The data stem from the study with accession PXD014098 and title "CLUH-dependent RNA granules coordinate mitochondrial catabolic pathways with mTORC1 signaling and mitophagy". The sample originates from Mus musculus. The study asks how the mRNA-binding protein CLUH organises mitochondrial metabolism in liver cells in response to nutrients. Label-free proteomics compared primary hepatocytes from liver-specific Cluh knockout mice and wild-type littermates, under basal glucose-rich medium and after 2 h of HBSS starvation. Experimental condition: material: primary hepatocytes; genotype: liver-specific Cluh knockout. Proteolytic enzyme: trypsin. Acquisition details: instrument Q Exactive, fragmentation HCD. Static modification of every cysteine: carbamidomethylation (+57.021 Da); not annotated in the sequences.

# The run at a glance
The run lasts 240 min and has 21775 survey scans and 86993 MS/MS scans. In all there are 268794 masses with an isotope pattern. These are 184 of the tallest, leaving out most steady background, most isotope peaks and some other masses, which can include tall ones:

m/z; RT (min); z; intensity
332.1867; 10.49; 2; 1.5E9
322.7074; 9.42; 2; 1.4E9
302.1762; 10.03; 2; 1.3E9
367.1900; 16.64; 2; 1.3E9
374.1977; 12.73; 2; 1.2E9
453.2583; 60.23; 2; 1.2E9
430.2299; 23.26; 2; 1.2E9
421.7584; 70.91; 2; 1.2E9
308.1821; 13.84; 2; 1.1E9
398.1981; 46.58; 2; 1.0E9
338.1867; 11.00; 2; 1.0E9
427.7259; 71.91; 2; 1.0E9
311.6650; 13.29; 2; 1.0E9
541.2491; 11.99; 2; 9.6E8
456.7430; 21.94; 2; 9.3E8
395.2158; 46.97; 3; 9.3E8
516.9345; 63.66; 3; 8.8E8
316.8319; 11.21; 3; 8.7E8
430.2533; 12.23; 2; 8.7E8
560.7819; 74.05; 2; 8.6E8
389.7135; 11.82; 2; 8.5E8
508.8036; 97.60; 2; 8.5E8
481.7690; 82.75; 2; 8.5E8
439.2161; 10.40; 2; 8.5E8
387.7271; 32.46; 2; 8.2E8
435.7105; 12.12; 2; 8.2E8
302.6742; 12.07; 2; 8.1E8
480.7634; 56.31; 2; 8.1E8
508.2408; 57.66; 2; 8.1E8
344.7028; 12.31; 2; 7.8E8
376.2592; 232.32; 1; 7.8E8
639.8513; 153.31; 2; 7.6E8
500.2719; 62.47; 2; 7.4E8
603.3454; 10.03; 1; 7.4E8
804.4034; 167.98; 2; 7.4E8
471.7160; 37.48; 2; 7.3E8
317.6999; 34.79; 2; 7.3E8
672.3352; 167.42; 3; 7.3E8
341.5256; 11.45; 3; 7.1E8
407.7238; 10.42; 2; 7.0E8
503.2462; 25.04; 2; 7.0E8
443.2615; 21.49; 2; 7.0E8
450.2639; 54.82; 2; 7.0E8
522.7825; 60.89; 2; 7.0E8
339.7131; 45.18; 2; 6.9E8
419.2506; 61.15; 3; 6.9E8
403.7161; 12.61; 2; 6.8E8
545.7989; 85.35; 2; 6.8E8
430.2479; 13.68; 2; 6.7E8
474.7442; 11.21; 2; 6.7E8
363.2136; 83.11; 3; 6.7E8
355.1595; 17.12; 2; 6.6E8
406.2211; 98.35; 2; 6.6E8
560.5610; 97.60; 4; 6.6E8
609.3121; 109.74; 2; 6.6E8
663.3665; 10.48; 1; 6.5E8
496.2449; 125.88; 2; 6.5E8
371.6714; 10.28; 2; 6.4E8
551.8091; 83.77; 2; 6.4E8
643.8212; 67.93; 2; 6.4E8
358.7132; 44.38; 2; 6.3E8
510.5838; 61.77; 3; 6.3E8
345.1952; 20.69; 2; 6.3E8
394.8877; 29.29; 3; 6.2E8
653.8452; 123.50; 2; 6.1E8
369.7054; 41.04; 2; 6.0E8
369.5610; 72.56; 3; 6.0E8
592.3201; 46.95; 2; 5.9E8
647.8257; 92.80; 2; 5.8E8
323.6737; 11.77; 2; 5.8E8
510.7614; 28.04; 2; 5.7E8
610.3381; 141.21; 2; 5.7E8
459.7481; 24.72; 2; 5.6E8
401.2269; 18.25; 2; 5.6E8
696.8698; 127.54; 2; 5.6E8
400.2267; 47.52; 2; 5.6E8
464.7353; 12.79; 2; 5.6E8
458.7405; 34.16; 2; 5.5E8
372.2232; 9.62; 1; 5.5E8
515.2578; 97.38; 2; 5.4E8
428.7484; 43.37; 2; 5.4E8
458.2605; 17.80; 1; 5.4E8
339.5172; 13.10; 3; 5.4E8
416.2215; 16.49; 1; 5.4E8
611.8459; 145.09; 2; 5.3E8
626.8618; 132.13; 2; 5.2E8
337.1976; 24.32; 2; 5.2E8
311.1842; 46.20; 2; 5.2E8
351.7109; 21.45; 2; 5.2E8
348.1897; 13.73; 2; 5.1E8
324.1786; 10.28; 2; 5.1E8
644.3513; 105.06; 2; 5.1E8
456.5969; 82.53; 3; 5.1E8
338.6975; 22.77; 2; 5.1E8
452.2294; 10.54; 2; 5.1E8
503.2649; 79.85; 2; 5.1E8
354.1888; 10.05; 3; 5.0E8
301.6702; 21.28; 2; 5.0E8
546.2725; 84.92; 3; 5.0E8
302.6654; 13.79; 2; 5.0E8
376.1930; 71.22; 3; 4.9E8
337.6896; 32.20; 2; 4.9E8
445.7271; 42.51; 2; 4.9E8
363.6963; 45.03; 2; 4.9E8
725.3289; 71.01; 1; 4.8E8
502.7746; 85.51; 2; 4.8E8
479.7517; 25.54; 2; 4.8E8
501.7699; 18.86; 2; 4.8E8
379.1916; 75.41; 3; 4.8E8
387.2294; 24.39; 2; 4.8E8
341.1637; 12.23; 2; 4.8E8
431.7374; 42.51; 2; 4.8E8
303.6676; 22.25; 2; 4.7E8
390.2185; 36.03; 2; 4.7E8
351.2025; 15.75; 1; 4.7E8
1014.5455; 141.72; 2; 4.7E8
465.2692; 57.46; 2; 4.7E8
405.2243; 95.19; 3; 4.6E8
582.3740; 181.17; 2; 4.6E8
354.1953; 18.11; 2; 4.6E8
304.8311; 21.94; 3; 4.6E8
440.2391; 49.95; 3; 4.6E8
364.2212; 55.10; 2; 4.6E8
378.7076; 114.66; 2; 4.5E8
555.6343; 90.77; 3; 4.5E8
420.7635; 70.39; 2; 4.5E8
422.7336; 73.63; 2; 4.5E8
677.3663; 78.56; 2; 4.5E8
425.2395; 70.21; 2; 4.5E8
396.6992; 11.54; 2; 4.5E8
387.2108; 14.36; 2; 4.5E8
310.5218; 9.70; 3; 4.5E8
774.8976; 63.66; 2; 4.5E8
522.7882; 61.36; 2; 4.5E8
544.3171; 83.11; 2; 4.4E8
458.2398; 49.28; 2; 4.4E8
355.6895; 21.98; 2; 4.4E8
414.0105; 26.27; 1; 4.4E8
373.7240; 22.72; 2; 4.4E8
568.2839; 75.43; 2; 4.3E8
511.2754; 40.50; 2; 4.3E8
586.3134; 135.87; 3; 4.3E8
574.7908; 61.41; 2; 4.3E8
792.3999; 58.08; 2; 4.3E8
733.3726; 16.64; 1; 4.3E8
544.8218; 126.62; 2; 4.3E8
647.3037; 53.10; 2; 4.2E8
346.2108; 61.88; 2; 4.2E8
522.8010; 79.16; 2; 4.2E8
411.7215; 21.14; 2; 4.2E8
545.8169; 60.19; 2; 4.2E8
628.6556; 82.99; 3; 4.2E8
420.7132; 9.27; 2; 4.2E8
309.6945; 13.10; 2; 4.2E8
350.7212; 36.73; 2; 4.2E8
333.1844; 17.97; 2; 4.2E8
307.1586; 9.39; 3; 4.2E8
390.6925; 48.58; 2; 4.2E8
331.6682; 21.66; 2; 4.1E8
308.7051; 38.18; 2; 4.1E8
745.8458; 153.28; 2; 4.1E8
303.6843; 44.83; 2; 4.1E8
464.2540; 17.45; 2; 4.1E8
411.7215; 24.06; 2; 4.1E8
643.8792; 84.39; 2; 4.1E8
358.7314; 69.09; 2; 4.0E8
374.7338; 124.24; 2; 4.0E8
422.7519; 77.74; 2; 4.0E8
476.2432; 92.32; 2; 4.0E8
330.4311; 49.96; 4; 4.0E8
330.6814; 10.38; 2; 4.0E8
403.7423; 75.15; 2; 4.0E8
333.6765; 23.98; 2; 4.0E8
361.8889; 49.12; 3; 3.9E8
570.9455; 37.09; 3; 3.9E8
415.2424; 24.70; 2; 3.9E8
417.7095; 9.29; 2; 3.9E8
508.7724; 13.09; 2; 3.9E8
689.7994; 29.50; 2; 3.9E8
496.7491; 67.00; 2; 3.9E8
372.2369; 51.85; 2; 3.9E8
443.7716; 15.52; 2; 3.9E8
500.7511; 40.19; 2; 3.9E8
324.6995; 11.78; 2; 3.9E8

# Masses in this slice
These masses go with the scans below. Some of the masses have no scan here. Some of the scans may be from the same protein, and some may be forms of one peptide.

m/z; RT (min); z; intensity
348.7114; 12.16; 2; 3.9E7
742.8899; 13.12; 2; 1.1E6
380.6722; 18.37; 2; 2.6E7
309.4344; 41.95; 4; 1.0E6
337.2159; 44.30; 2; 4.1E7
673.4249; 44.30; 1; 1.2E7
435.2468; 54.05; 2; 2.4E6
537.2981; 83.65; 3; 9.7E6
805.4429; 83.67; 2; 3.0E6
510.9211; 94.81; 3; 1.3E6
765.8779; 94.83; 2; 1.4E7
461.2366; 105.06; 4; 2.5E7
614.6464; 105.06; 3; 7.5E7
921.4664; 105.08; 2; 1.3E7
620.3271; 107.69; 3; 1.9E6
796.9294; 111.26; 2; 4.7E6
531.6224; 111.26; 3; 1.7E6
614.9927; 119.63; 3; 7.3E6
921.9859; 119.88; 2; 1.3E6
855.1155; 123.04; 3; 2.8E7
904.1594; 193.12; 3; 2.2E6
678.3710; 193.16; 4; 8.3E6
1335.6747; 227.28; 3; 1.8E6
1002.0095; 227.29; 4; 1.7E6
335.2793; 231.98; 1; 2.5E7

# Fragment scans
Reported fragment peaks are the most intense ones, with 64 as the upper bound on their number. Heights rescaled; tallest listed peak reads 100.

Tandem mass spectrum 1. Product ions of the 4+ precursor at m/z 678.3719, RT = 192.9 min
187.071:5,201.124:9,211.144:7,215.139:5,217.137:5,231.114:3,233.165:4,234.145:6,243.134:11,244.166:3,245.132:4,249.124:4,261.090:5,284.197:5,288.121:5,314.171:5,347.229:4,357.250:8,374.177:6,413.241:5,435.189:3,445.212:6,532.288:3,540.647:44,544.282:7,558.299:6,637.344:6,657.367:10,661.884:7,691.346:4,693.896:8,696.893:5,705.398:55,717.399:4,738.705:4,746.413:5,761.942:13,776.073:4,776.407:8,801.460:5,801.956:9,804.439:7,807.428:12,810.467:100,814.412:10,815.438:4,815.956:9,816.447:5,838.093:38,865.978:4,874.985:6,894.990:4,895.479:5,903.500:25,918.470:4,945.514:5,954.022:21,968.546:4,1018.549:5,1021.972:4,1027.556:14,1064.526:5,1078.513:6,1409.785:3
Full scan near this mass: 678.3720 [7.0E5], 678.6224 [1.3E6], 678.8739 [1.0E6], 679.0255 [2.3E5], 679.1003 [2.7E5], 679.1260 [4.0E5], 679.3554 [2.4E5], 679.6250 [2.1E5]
Top candidate: VALEMLFTGEPISAQEALRHGLISK
Reliability: almost certain, 99%
Protein: Enoyl-CoA hydratase domain-containing protein 3, mitochondrial (Echdc3, Q9D7J9)
Annotated peaks:
187.071  internal GE
201.124  internal IS
211.144  internal PI
215.139  internal LE-CO
217.137  internal ML-CO
231.114  internal FT-H2O
234.145  y2
243.134  internal LE
245.132  internal ML
249.124  internal FT
261.090  internal EM
284.197  b3
288.121  internal TGE
314.171  internal ALE
347.229  y3
374.177  internal LEM
413.241  b4
435.189  internal FTGE
445.212  internal ALEM
540.647  y15³⁺
544.282  b5
657.367  b6
661.884  y12²⁺
696.893  y13-NH3²⁺
705.398  y13²⁺
761.942  y14²⁺
801.460  y15-H2O²⁺
801.956  y15-NH3²⁺
804.439  b7
810.467  y15²⁺
865.978  y16-H2O²⁺
874.985  y16²⁺
894.990  y17-NH3²⁺
903.500  y17²⁺
945.514  y18-NH3²⁺
954.022  y18²⁺
1018.549  y19-H2O²⁺
1027.556  y19²⁺
1409.785  y13

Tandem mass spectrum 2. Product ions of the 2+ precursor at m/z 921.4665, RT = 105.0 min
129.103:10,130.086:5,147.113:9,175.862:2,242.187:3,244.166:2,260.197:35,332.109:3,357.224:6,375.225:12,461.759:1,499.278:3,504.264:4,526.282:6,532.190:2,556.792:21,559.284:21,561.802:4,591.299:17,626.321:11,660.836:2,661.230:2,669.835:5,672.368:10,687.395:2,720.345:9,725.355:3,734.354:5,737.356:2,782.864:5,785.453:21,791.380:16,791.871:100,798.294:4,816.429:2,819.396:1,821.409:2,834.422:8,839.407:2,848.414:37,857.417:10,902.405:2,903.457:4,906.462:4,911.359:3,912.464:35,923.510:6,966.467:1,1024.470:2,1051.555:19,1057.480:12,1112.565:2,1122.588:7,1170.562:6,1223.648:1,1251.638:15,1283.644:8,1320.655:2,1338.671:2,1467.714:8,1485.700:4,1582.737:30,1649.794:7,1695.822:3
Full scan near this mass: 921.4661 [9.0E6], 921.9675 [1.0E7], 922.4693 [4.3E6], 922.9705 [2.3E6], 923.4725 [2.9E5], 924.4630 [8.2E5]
Top candidate: SLRSDILHEAESEDLK
Reliability: almost certain, 99%
Protein: Enoyl-CoA hydratase domain-containing protein 3, mitochondrial (Echdc3, Q9D7J9)
Annotated peaks:
129.103  y1-H2O
130.086  y1-NH3
147.113  y1
242.187  y2-H2O
260.197  y2
332.109  internal SED
357.224  b3
375.225  y3
461.759  b8²⁺
504.264  y4
526.282  b9²⁺
559.284  b5
561.802  b10²⁺
591.299  y5
626.321  b11²⁺
660.836  b12-H2O²⁺
669.835  b12²⁺
672.368  b6
720.345  y6
725.355  b13-H2O²⁺
734.354  b13²⁺
782.864  b14-H2O²⁺
785.453  b7
791.380  y7
791.871  b14²⁺
821.409  y14²⁺
839.407  b15-H2O²⁺
848.414  b15²⁺
902.405  y8-H2O
912.464  precursor-H2O²⁺
1051.555  b9
1057.480  y9
1122.588  b10
1170.562  y10
1251.638  b11
1283.644  y11
1320.655  b12-H2O
1338.671  b12
1467.714  b13
1485.700  y13
1582.737  b14
1695.822  b15

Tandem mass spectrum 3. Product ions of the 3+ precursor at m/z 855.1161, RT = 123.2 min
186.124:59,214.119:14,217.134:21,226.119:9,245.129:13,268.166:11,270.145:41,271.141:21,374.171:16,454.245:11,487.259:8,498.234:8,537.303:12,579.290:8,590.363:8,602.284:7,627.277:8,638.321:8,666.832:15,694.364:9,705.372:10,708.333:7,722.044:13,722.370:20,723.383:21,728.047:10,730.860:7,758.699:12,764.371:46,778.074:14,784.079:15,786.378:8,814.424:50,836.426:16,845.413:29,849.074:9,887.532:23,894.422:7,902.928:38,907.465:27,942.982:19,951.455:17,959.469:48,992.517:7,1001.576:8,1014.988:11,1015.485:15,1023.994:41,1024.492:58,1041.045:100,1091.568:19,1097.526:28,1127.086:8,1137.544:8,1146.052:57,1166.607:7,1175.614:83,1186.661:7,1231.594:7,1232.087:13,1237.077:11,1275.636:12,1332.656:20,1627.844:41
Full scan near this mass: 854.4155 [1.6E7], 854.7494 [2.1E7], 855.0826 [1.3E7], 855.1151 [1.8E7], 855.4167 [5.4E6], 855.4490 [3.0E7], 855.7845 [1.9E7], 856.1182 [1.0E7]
Top candidate: HASGRAVAADSIRLNQPCLNLSGR
Reliability: about even, 60%
Close rivals: none of these [about even, 40%]
Protein: Prickle3 protein (Prickle3, Q8CIL5), if the peptide is right
Annotated peaks:
638.321  b13-NH3²⁺
694.364  b14-H2O²⁺
705.372  y12-H2O²⁺
814.424  y14²⁺
907.465  y16²⁺
942.982  y17²⁺
992.517  y18²⁺
1166.607  b22²⁺
1275.636  b13-NH3
1627.844  y14

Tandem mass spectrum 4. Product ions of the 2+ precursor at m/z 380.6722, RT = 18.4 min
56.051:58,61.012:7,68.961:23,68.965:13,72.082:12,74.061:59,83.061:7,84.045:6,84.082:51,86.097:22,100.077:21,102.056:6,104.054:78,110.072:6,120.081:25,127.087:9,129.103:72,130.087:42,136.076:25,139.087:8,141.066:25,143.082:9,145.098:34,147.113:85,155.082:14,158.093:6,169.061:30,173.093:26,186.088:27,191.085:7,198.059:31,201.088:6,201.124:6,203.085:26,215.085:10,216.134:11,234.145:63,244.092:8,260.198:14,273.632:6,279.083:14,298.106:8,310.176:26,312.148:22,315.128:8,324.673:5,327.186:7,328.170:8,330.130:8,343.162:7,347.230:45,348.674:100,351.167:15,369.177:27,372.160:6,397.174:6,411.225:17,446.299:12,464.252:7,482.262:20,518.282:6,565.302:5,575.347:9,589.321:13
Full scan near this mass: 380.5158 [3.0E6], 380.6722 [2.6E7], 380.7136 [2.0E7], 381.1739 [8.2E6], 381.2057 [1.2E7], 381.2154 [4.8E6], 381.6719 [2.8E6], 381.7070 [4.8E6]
Top candidate: no confident match

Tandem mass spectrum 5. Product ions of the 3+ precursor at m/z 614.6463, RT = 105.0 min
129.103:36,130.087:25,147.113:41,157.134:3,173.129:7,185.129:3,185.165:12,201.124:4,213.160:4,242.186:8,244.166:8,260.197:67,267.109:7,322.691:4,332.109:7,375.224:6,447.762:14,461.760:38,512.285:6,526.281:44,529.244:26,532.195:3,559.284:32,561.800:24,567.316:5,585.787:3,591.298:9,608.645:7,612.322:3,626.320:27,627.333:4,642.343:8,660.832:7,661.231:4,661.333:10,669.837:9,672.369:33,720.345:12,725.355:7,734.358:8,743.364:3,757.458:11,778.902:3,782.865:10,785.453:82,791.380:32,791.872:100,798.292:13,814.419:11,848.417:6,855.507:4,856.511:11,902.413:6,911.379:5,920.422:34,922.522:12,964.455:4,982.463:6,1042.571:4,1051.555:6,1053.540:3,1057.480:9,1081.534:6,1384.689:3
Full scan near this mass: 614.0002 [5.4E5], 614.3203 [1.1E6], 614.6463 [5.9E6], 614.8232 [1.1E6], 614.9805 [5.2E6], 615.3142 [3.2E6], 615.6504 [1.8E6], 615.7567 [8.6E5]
Same neutral mass as scan 2, at another charge and at about the same time. The peaks in common include scan 2's b15²⁺, y1, y2, y3, y5, y6, y7 and y9.
Top candidate: SLRSDILHEAESEDLK
Reliability: almost certain, 99%
Protein: Enoyl-CoA hydratase domain-containing protein 3, mitochondrial (Echdc3, Q9D7J9)
Annotated peaks:
129.103  y1-H2O
130.087  y1-NH3
147.113  y1
173.129  a2
201.124  b2
242.186  y2-H2O
260.197  y2
267.109  internal HE
332.109  internal SED
375.224  y3
461.760  b8²⁺
526.281  b9²⁺
529.244  y9²⁺
559.284  b5
561.800  b10²⁺
585.787  y10²⁺
591.298  y5
608.645  precursor-H2O³⁺
626.320  b11²⁺
660.832  b12-H2O²⁺
661.333  b12-H2O²⁺ 13C
669.837  b12²⁺
672.369  b6
720.345  y6
725.355  b13-H2O²⁺
734.358  b13²⁺
743.364  y13²⁺
757.458  a7
782.865  b14-H2O²⁺
785.453  b7
791.380  y7
791.872  b14²⁺
848.417  b15²⁺
902.413  y8-H2O
920.422  y8
1051.555  b9
1057.480  y9

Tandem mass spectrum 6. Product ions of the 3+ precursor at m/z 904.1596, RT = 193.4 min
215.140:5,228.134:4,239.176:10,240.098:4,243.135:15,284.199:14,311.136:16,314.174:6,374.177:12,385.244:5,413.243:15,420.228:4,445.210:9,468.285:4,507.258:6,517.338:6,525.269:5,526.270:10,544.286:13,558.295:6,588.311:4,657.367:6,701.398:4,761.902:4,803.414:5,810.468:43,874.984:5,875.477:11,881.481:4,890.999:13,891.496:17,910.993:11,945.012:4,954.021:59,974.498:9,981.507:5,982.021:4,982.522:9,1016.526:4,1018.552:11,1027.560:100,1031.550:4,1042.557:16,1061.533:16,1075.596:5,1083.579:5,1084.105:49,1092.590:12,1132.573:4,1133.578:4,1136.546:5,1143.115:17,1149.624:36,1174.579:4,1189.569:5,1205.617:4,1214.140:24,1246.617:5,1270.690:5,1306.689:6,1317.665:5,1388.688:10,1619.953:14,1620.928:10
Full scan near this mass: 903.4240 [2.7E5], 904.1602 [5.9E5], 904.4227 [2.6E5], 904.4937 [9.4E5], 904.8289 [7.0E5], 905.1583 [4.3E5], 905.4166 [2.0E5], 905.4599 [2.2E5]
Same neutral mass as scan 1, at another charge and at about the same time. Shared peaks include that scan's b3, b4, b5, b6, y15²⁺, y16²⁺, y18²⁺ and y19²⁺.
Top candidate: VALEMLFTGEPISAQEALRHGLISK
Reliability: highly likely, 90%
Protein: Enoyl-CoA hydratase domain-containing protein 3, mitochondrial (Echdc3, Q9D7J9)
Annotated peaks:
215.140  internal LE-CO
243.135  internal LE
284.199  b3
314.174  internal ALE
374.177  internal LEM
385.244  a4
413.243  b4
517.338  y5
526.270  b5-H2O
544.286  b5
657.367  b6
810.468  y15²⁺
874.984  y16²⁺
945.012  y18-H2O²⁺
954.021  y18²⁺
1018.552  y19-H2O²⁺
1027.560  y19²⁺
1075.596  y20-NH3²⁺
1084.105  y20²⁺
1149.624  y21²⁺
1205.617  y22-NH3²⁺
1214.140  y22²⁺
1270.690  y23²⁺
1619.953  y15

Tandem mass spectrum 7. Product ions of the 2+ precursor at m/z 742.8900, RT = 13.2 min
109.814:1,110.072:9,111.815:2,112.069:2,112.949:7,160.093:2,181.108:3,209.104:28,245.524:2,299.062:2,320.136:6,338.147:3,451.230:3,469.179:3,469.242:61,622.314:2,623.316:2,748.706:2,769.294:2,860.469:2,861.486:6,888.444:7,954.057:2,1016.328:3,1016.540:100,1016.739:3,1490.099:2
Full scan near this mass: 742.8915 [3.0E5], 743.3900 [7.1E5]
Top candidate: unknown

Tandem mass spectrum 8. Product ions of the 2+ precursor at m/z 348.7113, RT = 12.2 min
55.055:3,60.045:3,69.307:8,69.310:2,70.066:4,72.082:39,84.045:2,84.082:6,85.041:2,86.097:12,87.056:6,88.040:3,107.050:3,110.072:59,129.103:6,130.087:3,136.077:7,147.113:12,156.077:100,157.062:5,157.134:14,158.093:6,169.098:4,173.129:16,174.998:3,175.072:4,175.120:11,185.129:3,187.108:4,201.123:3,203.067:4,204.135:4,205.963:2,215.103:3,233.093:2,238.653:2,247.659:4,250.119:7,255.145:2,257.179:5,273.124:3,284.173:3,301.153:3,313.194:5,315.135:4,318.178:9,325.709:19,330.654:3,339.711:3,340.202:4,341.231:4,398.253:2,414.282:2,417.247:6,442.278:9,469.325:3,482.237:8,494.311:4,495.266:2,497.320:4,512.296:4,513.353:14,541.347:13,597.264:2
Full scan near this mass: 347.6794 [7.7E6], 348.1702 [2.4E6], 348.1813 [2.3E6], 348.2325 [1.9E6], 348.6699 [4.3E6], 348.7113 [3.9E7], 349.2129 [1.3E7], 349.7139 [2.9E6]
Top candidate: unidentified

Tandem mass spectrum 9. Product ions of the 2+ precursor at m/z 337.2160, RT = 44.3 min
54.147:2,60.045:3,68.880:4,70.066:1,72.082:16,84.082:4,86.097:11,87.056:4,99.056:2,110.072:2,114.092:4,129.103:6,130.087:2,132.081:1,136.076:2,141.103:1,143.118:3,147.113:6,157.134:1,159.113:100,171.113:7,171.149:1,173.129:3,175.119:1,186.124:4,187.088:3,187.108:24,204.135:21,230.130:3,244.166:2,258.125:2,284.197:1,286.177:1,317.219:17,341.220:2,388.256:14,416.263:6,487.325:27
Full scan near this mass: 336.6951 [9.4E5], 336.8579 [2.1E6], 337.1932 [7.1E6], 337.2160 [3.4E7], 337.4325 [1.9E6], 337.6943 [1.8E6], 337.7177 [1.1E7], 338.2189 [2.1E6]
Top candidate: SVVALGK
Reliability: highly likely, 95%
Protein: Enoyl-CoA hydratase domain-containing protein 3, mitochondrial (Echdc3, Q9D7J9)
Annotated peaks:
60.045  a1
72.082  imm V
84.082  imm K-NH3
86.097  imm L/I
129.103  y1-H2O
130.087  y1-NH3
143.118  internal VA-CO
147.113  y1
159.113  a2
171.113  internal VA
186.124  y2-H2O
187.108  b2
204.135  y2
244.166  y5²⁺
284.197  internal VAL
286.177  b3
317.219  y3
341.220  internal VALG
388.256  y4
487.325  y5

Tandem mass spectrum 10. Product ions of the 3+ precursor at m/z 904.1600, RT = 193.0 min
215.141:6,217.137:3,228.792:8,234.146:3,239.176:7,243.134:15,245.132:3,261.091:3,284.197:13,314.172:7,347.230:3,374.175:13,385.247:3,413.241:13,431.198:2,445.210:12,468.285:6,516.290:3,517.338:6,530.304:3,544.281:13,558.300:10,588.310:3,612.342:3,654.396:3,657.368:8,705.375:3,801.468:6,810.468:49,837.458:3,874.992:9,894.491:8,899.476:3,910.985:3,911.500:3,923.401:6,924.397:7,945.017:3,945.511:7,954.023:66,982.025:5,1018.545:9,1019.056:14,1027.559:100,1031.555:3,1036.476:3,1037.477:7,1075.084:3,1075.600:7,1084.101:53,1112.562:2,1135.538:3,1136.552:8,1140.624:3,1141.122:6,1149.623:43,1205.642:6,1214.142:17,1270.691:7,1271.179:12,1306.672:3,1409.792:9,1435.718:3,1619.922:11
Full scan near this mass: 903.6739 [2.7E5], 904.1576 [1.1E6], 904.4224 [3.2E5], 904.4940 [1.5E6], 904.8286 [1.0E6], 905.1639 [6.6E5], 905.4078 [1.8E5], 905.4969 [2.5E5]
The same neutral mass as scan 1, at another charge and at about the same time. The peaks in common include scan 1's b6, y2, y3, y13, y15²⁺, y16²⁺, y18²⁺ and y19²⁺.
Top candidate: VALEMLFTGEPISAQEALRHGLISK
Reliability: almost certain, 99%
Protein: Enoyl-CoA hydratase domain-containing protein 3, mitochondrial (Echdc3, Q9D7J9)
Annotated peaks:
215.141  internal LE-CO
217.137  internal ML-CO
234.146  y2
243.134  internal LE
245.132  internal ML
261.091  internal EM
284.197  b3
314.172  internal ALE
347.230  y3
374.175  internal LEM
385.247  a4
413.241  b4
445.210  internal ALEM
516.290  a5
517.338  y5
544.281  b5
654.396  y6
657.368  b6
801.468  y15-H2O²⁺
810.468  y15²⁺
874.992  y16²⁺
894.491  y17-H2O²⁺
945.017  y18-H2O²⁺
945.511  y18-NH3²⁺
954.023  y18²⁺
1018.545  y19-H2O²⁺
1019.056  y19-H2O²⁺ 13C
1027.559  y19²⁺
1084.101  y20²⁺
1140.624  y21-H2O²⁺
1141.122  y21-H2O²⁺ 13C
1149.623  y21²⁺
1214.142  y22²⁺
1270.691  y23²⁺
1409.792  y13
1619.922  y15

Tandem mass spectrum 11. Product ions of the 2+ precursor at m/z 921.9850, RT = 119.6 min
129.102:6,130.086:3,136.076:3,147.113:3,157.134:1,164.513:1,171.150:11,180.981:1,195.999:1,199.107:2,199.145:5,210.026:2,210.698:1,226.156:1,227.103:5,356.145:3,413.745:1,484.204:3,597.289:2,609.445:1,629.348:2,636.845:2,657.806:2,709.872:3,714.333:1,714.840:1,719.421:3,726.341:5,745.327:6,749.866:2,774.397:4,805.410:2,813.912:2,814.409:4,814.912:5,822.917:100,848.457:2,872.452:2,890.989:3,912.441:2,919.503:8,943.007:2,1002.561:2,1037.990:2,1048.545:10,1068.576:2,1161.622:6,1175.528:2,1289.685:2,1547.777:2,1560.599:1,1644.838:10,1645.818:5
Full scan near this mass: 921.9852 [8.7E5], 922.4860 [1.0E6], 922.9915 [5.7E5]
Top candidate: VVPEEQLEAETMRIAK
Reliability: almost certain, 99%
Protein: Enoyl-CoA hydratase domain-containing protein 3, mitochondrial (Echdc3, Q9D7J9)
Annotated peaks:
129.102  y1-H2O
130.086  y1-NH3
147.113  y1
171.150  a2
199.107  internal PE-CO
199.145  b2
227.103  internal PE
356.145  internal PEE
484.204  internal PEEQ
597.289  internal PEEQL
636.845  y11-NH3²⁺
709.872  y12²⁺
719.421  y6
774.397  y13²⁺
813.912  y14-H2O²⁺
814.409  y14-NH3²⁺
814.912  y14-NH3²⁺ 13C
822.917  y14²⁺
848.457  y7
872.452  y15²⁺
919.503  y8
1048.545  y9
1161.622  y10
1289.685  y11
1547.777  y13
1644.838  y14

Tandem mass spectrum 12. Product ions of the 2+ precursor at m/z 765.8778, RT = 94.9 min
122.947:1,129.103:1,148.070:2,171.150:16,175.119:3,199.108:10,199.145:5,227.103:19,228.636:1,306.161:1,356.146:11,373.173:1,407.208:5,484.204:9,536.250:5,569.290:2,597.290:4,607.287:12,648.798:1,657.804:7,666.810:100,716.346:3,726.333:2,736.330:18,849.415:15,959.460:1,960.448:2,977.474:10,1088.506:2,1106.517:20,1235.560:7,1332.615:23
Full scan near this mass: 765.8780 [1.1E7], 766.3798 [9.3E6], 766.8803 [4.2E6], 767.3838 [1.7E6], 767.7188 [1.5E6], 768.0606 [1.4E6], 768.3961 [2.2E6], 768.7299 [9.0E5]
Compared with scan 11, the neutral mass is about 312.21 Da lighter. Recurring here: scan 11's b2. Shifted by that mass: scan 11's y6 to 407.208 (y3 here), y7 to 536.250 (y4 here), y8 to 607.287 (y5 here), y9 to 736.330 (y6 here), y10 to 849.415 (y7 here).
Top candidate: VVPEEQLEAETMR
Reliability: almost certain, 99%
Protein: Enoyl-CoA hydratase domain-containing protein 3, mitochondrial (Echdc3, Q9D7J9)
Annotated peaks:
171.150  a2
175.119  y1
199.108  internal PE-CO
199.145  b2
227.103  internal PE
306.161  y2
356.146  internal PEE
407.208  y3
484.204  internal PEEQ
536.250  y4
597.290  internal PEEQL
607.287  y5
657.804  y11-H2O²⁺
666.810  y11²⁺
716.346  y12²⁺
726.333  internal PEEQLE
736.330  y6
849.415  y7
959.460  y8-H2O
960.448  y8-NH3
977.474  y8
1088.506  y9-H2O
1106.517  y9
1235.560  y10
1332.615  y11

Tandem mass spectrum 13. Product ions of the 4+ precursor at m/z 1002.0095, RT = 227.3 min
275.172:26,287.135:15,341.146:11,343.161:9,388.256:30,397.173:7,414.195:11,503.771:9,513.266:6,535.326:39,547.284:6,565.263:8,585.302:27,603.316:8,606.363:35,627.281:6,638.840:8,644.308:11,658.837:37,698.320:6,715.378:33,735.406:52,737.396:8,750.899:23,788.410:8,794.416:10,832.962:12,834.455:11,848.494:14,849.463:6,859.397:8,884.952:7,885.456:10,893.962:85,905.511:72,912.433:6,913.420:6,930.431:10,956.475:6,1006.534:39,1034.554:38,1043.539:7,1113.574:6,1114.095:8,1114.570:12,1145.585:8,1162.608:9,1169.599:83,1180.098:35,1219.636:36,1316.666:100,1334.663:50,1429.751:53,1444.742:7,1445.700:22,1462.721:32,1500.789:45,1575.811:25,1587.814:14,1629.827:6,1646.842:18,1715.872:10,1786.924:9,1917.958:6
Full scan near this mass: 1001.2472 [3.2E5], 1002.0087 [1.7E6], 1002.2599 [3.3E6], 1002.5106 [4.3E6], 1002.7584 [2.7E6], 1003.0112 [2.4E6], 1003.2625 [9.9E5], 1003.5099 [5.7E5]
Top candidate: (pyro)-QLPQDLRTAYFLASQAMVDNLALQDGQEGIEAFIQK
Reliability: almost certain, 99%
Protein: Enoyl-CoA hydratase domain-containing protein 3, mitochondrial (Echdc3, Q9D7J9)
Annotated peaks:
275.172  y2
287.135  internal ASQ
341.146  internal PQD
343.161  internal DNL
388.256  y3
503.771  b9²⁺
535.326  y4
565.263  b5
585.302  b10²⁺
606.363  y5
658.837  b11²⁺
715.378  b12²⁺
735.406  y6
750.899  b13²⁺
788.410  y14²⁺
794.416  b14²⁺
834.455  b7
848.494  y7
884.952  b16-H2O²⁺
885.456  b16-NH3²⁺
893.962  b16²⁺
905.511  y8
1006.534  b9
1034.554  y9
1145.585  y21²⁺
1162.608  y10
1169.599  b10
1180.098  b21²⁺
1219.636  y11
1316.666  b11
1334.663  y12
1429.751  b12
1445.700  y13-NH3
1462.721  y13
1500.789  b13
1575.811  y14
1587.814  b14
1629.827  y15-NH3
1646.842  y15
1715.872  b15
1786.924  b16
1917.958  b17

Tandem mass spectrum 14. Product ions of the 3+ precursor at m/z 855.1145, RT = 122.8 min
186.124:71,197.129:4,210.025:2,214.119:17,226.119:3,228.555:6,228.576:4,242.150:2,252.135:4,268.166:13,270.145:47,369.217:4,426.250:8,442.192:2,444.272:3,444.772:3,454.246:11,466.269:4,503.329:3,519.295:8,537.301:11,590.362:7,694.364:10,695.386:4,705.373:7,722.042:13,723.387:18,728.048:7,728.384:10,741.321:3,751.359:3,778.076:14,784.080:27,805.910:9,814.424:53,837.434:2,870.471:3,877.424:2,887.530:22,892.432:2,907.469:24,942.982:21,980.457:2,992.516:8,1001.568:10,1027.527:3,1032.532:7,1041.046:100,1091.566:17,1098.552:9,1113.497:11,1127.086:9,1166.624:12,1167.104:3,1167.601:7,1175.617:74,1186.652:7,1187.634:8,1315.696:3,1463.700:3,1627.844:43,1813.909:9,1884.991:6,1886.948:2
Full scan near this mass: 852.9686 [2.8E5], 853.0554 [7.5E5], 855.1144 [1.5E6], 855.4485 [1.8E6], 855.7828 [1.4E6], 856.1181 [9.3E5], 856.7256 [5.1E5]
Top candidate: HASGRAVAADSIRLNQPCLNLSGR
Reliability: about even, 60%
Close rivals: none of these [about even, 40%]
Protein: Prickle3 protein (Prickle3, Q8CIL5), if the peptide is right
Annotated peaks:
242.150  internal AVA
694.364  b14-H2O²⁺
705.373  y12-H2O²⁺
805.910  y14-NH3²⁺
814.424  y14²⁺
907.469  y16²⁺
942.982  y17²⁺
992.516  y18²⁺
1166.624  b22²⁺
1627.844  y14
1813.909  y16
1884.991  y17
1886.948  b18-H2O

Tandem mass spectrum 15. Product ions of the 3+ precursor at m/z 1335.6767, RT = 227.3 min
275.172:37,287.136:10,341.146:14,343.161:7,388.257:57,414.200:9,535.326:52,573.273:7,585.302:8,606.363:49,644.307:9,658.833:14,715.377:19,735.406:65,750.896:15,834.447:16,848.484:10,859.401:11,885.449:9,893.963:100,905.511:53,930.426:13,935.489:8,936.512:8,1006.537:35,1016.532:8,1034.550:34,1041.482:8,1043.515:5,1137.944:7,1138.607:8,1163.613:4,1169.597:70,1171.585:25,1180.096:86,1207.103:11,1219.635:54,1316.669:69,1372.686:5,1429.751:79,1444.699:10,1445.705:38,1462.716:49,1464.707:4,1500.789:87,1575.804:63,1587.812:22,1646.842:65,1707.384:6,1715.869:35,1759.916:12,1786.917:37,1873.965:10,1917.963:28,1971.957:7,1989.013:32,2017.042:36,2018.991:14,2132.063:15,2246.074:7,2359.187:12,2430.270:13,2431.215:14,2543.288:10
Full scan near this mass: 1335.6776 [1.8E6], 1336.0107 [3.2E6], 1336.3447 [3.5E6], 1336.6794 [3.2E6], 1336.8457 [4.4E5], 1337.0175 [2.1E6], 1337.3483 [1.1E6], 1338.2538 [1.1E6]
Same neutral mass as scan 13, at another charge and at about the same time. Recurring here: scan 13's y6, y7, y8, y9, y11, y13, y14 and y15.
Top candidate: (pyro)-QLPQDLRTAYFLASQAMVDNLALQDGQEGIEAFIQK
Reliability: almost certain, 99%
Protein: Enoyl-CoA hydratase domain-containing protein 3, mitochondrial (Echdc3, Q9D7J9)
Annotated peaks:
275.172  y2
287.136  internal ASQ
341.146  internal PQD
343.161  internal DNL
388.257  y3
414.200  internal DNLA
535.326  y4
585.302  b10²⁺
606.363  y5
658.833  b11²⁺
715.377  b12²⁺
735.406  y6
750.896  b13²⁺
834.447  b7
848.484  y7
885.449  b16-NH3²⁺
893.963  b16²⁺
905.511  y8
935.489  b8
1006.537  b9
1016.532  y9-H2O
1034.550  y9
1169.597  b10
1171.585  b21-NH3²⁺
1180.096  b21²⁺
1207.103  b22-NH3²⁺
1219.635  y11
1316.669  b11
1429.751  b12
1444.699  y13-H2O
1445.705  y13-NH3
1462.716  y13
1500.789  b13
1575.804  y14
1587.812  b14
1646.842  y15
1715.869  b15
1759.916  y16
1786.917  b16
1873.965  y17
1917.963  b17
1971.957  y18-NH3
1989.013  y18
2017.042  b18
2132.063  b19
2246.074  b20
2359.187  b21
2543.288  b23

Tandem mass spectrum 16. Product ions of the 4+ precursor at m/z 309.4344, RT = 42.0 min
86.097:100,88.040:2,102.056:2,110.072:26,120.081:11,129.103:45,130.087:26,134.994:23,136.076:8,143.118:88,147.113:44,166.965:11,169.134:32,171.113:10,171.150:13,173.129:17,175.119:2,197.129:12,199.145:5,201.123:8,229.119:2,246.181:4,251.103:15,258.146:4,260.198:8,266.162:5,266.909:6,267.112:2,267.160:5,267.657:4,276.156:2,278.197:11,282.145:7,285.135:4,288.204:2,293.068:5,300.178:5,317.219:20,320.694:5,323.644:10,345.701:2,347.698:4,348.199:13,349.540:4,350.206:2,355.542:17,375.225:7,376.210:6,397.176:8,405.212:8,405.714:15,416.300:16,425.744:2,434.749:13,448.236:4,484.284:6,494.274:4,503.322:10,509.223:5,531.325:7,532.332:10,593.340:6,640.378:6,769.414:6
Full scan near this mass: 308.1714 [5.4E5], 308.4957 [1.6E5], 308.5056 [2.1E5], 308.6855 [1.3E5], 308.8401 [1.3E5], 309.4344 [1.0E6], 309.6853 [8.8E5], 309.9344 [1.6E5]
Top candidate: GIPVVEHKVEK
Reliability: almost certain, 99%
Protein: DNA topoisomerase 2-beta (Top2b, Q64511) (or a close relative)
Annotated peaks:
86.097  imm L/I
102.056  imm E
110.072  imm H
129.103  y1-H2O
130.087  y1-NH3
143.118  a2
147.113  y1
169.134  internal PV-CO
171.113  b2
171.150  internal VV-CO
197.129  internal PV
199.145  internal VV
201.123  internal VE-CO
229.119  internal VE
258.146  y2-H2O
266.162  internal HK
266.909  y9⁴⁺
267.160  y9⁴⁺ 13C
276.156  y2
320.694  y5²⁺
355.542  y9³⁺
375.225  y3
376.210  y6-H2O²⁺
425.744  y7-H2O²⁺
434.749  y7²⁺
484.284  y8²⁺
494.274  internal VEHK
503.322  y4
640.378  y5

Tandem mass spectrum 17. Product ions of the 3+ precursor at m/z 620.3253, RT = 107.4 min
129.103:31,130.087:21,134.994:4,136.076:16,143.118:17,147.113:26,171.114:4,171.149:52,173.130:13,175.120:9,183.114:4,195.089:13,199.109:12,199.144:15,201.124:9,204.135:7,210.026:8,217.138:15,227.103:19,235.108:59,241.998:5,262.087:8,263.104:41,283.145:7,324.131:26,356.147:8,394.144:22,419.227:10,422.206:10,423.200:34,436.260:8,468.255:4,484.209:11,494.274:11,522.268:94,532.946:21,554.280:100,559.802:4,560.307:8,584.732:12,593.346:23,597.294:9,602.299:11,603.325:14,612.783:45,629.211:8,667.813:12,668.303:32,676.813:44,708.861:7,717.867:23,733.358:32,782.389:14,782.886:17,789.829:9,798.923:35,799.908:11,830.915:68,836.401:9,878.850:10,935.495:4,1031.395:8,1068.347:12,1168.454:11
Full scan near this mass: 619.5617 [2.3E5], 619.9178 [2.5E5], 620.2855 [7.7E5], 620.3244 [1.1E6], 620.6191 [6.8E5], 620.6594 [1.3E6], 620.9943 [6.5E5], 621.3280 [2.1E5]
Against scan 11, the neutral mass is about 16.00 Da heavier. The peaks in common include scan 11's b2 and y1. Shifted by that mass, divided by the ion's charge: that scan's y8 to 935.495, y12²⁺ to 717.867, y13²⁺ to 782.389, y14²⁺ to 830.915.
Top candidate: VVPEEQLEAETM(ox)RIAK
Reliability: highly likely, 90%
Protein: Enoyl-CoA hydratase domain-containing protein 3, mitochondrial (Echdc3, Q9D7J9)
Annotated peaks:
129.103  y1-H2O
130.087  y1-NH3
147.113  y1
171.149  a2
199.144  b2
201.124  y2-NH3
356.147  internal PEE
468.255  y8²⁺
554.280  b5
708.861  y12-H2O²⁺
717.867  y12²⁺
782.389  y13²⁺
782.886  y13²⁺ 13C
830.915  y14²⁺
935.495  y8

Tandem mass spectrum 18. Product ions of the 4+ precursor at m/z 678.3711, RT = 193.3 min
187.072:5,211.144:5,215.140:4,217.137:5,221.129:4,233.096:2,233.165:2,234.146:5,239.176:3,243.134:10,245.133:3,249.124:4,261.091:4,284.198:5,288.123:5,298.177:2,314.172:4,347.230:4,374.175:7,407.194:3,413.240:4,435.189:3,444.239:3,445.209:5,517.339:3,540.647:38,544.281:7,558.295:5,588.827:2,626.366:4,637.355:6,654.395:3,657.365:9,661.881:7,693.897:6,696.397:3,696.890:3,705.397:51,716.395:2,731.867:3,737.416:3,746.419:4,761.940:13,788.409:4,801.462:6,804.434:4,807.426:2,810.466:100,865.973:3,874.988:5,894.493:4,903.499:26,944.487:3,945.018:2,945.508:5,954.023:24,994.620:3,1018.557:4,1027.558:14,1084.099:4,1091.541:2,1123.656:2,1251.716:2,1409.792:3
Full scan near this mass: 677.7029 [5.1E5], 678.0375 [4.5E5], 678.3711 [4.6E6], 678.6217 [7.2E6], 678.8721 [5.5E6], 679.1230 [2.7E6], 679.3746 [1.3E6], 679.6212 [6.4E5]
Same neutral mass as scan 6, in a different charge state and at about the same time. Shared peaks include that scan's b5, b6, y5, y15²⁺, y16²⁺, y18²⁺, y19²⁺ and y20²⁺.
Top candidate: VALEMLFTGEPISAQEALRHGLISK
Reliability: almost certain, 99%
Protein: Enoyl-CoA hydratase domain-containing protein 3, mitochondrial (Echdc3, Q9D7J9)
Annotated peaks:
187.072  internal GE
211.144  internal PI
215.140  internal LE-CO
217.137  internal ML-CO
221.129  internal FT-CO
233.096  internal EM-CO
234.146  y2
243.134  internal LE
245.133  internal ML
249.124  internal FT
261.091  internal EM
284.198  b3
298.177  internal PIS
314.172  internal ALE
347.230  y3
374.175  internal LEM
413.240  b4
435.189  internal FTGE
445.209  internal ALEM
517.339  y5
540.647  y15³⁺
544.281  b5
626.366  y11²⁺
654.395  y6
657.365  b6
661.881  y12²⁺
696.397  y13-H2O²⁺
696.890  y13-NH3²⁺
705.397  y13²⁺
761.940  y14²⁺
801.462  y15-H2O²⁺
804.434  b7
810.466  y15²⁺
874.988  y16²⁺
894.493  y17-H2O²⁺
903.499  y17²⁺
944.487  b9-H2O
945.018  y18-H2O²⁺
945.508  y18-NH3²⁺
954.023  y18²⁺
994.620  y9
1018.557  y19-H2O²⁺
1027.558  y19²⁺
1084.099  y20²⁺
1091.541  b10
1123.656  y10
1251.716  y11
1409.792  y13

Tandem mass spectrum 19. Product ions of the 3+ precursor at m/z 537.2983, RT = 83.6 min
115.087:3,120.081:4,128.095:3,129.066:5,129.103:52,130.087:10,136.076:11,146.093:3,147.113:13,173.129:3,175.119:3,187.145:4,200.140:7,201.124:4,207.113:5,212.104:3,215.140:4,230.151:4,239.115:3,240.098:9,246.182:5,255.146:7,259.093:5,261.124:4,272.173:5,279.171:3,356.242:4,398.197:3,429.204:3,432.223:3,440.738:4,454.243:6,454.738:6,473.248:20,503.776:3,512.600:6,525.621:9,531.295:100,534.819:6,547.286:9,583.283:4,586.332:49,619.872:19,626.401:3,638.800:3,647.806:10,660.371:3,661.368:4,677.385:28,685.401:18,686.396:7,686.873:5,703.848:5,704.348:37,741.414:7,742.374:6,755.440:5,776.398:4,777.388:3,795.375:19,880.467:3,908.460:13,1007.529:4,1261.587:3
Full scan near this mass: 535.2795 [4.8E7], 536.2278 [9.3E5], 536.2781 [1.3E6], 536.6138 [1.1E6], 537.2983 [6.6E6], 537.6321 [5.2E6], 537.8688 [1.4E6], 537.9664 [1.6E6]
Top candidate: QQDGIRNIVLSNPR
Reliability: almost certain, 99%
Protein: Enoyl-CoA hydratase domain-containing protein 3, mitochondrial (Echdc3, Q9D7J9)
Annotated peaks:
173.129  internal LS-CO
175.119  y1
201.124  internal LS
212.104  internal NP
239.115  b2-H2O
240.098  b2-NH3
255.146  y2-NH3
272.173  y2
454.243  b8-H2O²⁺
454.738  b8-NH3²⁺
473.248  y4
503.776  b9-H2O²⁺
531.295  precursor-H2O³⁺
534.819  y9²⁺
586.332  y5
619.872  y11²⁺
677.385  y12²⁺
685.401  y6
741.414  y13²⁺
795.375  b7-NH3
908.460  b8-NH3
1007.529  b9-NH3

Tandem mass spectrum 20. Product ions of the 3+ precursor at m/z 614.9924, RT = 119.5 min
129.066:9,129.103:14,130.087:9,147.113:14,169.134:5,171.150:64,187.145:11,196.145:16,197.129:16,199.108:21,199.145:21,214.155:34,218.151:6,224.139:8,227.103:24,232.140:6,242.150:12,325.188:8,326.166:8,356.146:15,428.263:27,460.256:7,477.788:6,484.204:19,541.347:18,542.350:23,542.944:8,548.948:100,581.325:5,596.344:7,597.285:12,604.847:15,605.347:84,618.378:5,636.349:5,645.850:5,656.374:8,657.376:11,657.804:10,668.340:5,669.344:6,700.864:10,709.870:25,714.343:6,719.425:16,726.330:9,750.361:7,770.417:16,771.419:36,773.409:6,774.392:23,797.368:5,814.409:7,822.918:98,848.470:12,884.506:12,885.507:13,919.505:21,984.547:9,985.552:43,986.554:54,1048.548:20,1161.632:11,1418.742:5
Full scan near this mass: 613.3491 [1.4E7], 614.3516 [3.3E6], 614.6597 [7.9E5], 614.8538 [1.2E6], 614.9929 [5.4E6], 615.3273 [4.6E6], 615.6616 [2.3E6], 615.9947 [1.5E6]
Same neutral mass as scan 11, in a different charge state and at about the same time. Shared peaks include scan 11's y6, y7, y8, y9, y10, y12²⁺, y13²⁺ and y14²⁺.
Top candidate: VVPEEQLEAETMRIAK
Reliability: almost certain, 99%
Protein: Enoyl-CoA hydratase domain-containing protein 3, mitochondrial (Echdc3, Q9D7J9)
Annotated peaks:
129.103  y1-H2O
130.087  y1-NH3
147.113  y1
171.150  a2
199.145  b2
218.151  y2
356.146  internal PEE
460.256  y8²⁺
484.204  internal PEEQ
548.948  y14³⁺
581.325  y10²⁺
597.285  internal PEEQL
618.378  y5
636.349  y11-H2O²⁺
700.864  y12-H2O²⁺
709.870  y12²⁺
719.425  y6
726.330  internal PEEQLE
774.392  y13²⁺
814.409  y14-NH3²⁺
822.918  y14²⁺
848.470  y7
919.505  y8
1048.548  y9
1161.632  y10
1418.742  y12

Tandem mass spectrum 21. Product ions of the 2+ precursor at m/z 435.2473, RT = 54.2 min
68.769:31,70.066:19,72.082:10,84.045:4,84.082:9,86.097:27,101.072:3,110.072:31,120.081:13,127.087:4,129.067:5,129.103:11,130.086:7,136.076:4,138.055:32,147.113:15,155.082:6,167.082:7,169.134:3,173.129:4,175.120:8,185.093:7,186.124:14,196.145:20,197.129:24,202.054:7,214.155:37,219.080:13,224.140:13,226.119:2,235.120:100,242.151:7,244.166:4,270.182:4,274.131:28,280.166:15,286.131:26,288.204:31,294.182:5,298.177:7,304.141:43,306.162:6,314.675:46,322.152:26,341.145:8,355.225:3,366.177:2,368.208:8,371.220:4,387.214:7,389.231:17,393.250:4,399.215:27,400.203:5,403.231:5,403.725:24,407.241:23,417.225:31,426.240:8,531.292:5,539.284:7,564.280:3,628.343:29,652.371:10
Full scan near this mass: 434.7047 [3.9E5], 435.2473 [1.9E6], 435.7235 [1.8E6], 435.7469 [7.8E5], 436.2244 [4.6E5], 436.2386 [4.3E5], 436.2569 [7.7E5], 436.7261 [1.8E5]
Top candidate: QLPQDLR
Reliability: almost certain, 99%
Protein: Enoyl-CoA hydratase domain-containing protein 3, mitochondrial (Echdc3, Q9D7J9)
Annotated peaks:
70.066  imm P
84.045  imm Q-NH3
86.097  imm L/I
101.072  a1
175.120  y1
214.155  a2
224.140  b2-H2O
242.151  b2
288.204  y2
306.162  y5-NH3²⁺
314.675  y5²⁺
341.145  internal PQD
371.220  y6²⁺
403.231  y3
426.240  precursor-H2O²⁺
531.292  y4
564.280  b5-H2O
628.343  y5

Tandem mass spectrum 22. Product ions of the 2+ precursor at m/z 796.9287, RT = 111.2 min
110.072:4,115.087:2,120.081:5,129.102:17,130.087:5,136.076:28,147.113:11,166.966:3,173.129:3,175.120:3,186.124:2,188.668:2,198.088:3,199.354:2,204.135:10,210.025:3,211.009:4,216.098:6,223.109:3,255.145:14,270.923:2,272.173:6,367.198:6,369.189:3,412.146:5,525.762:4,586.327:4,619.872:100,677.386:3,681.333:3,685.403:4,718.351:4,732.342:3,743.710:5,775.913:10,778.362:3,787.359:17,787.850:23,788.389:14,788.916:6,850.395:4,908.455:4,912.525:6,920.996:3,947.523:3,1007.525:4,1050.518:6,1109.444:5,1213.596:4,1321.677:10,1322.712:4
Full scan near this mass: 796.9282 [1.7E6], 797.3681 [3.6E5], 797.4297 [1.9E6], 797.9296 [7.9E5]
Relative to scan 19, this peptide measures about 17.03 Da lighter. The peaks in common include scan 19's y1, y2, y5, y6, y11²⁺ and y12²⁺.
Top candidate: (pyro)-QQDGIRNIVLSNPR
Reliability: almost certain, 99%
Protein: Enoyl-CoA hydratase domain-containing protein 3, mitochondrial (Echdc3, Q9D7J9)
Annotated peaks:
175.120  y1
255.145  y2-NH3
272.173  y2
369.189  y3-NH3
412.146  b4
586.327  y5
619.872  y11²⁺
677.386  y12²⁺
681.333  b6
685.403  y6
778.362  b7-NH3
908.455  b8
912.525  y8
1007.525  b9
1321.677  b12

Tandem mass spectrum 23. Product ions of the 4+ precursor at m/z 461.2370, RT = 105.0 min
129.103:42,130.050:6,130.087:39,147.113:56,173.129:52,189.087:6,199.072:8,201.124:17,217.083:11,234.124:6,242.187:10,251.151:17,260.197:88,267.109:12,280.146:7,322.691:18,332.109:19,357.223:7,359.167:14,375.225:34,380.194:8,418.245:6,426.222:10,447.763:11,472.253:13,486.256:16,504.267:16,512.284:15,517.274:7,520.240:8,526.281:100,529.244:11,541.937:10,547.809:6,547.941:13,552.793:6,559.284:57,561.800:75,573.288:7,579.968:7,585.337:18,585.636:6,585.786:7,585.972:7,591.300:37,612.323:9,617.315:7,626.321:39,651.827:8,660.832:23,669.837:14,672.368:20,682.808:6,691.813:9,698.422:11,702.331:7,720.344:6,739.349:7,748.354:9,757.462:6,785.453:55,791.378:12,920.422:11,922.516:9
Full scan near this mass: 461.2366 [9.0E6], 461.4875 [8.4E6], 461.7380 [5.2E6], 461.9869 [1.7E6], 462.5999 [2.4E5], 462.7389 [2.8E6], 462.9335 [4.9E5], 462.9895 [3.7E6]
The same neutral mass as scan 2, in a different charge state and at about the same time. The peaks in common include scan 2's b12²⁺, y1, y2, y3, y4, y5, y6 and y7.
Top candidate: SLRSDILHEAESEDLK
Reliability: almost certain, 99%
Protein: Enoyl-CoA hydratase domain-containing protein 3, mitochondrial (Echdc3, Q9D7J9)
Annotated peaks:
129.103  y1-H2O
130.087  y1-NH3
147.113  y1
173.129  a2
189.087  internal ES-CO
199.072  internal ES-H2O
201.124  b2
217.083  internal ES
242.187  y2-H2O
251.151  internal LH
260.197  y2
267.109  internal HE
280.146  b5²⁺
332.109  internal SED
357.223  b3
359.167  internal RSD
375.225  y3
380.194  internal LHE
472.253  internal LRSD
486.256  y4-H2O
504.267  y4
517.274  b9-H2O²⁺
520.240  y9-H2O²⁺
526.281  b9²⁺
529.244  y9²⁺
547.941  y14³⁺
552.793  b10-H2O²⁺
559.284  b5
561.800  b10²⁺
573.288  y5-H2O
585.636  y15³⁺
585.786  y10²⁺
585.972  y15³⁺ 13C
591.300  y5
617.315  b11-H2O²⁺
626.321  b11²⁺
660.832  b12-H2O²⁺
669.837  b12²⁺
672.368  b6
702.331  y6-H2O
720.344  y6
757.462  a7
785.453  b7
791.378  y7
920.422  y8
922.516  b8

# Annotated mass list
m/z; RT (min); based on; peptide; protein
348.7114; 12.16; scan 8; unassigned; -
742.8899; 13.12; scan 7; unassigned; -
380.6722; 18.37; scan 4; unassigned; -
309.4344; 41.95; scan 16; GIPVVEHKVEK; Top2b (or a close relative)
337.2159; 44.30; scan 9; SVVALGK; Echdc3
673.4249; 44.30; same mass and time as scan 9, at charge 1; SVVALGK; Echdc3
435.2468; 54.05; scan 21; QLPQDLR; Echdc3
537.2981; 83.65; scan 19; QQDGIRNIVLSNPR; Echdc3
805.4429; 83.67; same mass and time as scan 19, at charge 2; QQDGIRNIVLSNPR; Echdc3
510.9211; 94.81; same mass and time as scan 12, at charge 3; VVPEEQLEAETMR; Echdc3
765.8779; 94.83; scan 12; VVPEEQLEAETMR; Echdc3
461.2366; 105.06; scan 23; SLRSDILHEAESEDLK; Echdc3
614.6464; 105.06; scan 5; SLRSDILHEAESEDLK; Echdc3
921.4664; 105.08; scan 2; SLRSDILHEAESEDLK; Echdc3
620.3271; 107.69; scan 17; VVPEEQLEAETM(ox)RIAK; Echdc3
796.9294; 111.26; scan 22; (pyro)-QQDGIRNIVLSNPR; Echdc3
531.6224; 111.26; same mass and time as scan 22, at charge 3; (pyro)-QQDGIRNIVLSNPR; Echdc3
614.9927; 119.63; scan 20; VVPEEQLEAETMRIAK; Echdc3
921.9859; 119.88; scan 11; VVPEEQLEAETMRIAK; Echdc3
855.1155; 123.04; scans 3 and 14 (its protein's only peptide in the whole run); HASGRAVAADSIRLNQPCLNLSGR (uncertain); Prickle3, if the peptide is right (rests on one peptide)
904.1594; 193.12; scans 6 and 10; VALEMLFTGEPISAQEALRHGLISK; Echdc3
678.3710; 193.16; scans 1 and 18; VALEMLFTGEPISAQEALRHGLISK; Echdc3
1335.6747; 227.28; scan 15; (pyro)-QLPQDLRTAYFLASQAMVDNLALQDGQEGIEAFIQK; Echdc3
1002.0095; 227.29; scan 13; (pyro)-QLPQDLRTAYFLASQAMVDNLALQDGQEGIEAFIQK; Echdc3
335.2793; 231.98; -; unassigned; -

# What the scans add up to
- Scans 1, 2, 5, 6, 9, 10, 11, 12, 13, 15, 17, 18, 19, 20, 21, 22 and 23: 8 peptides of Enoyl-CoA hydratase domain-containing protein 3, mitochondrial (Echdc3, Q9D7J9). These scans cover residues 52-65, 77-92, 198-238, 246-252 and 258-293 of its 300 residues.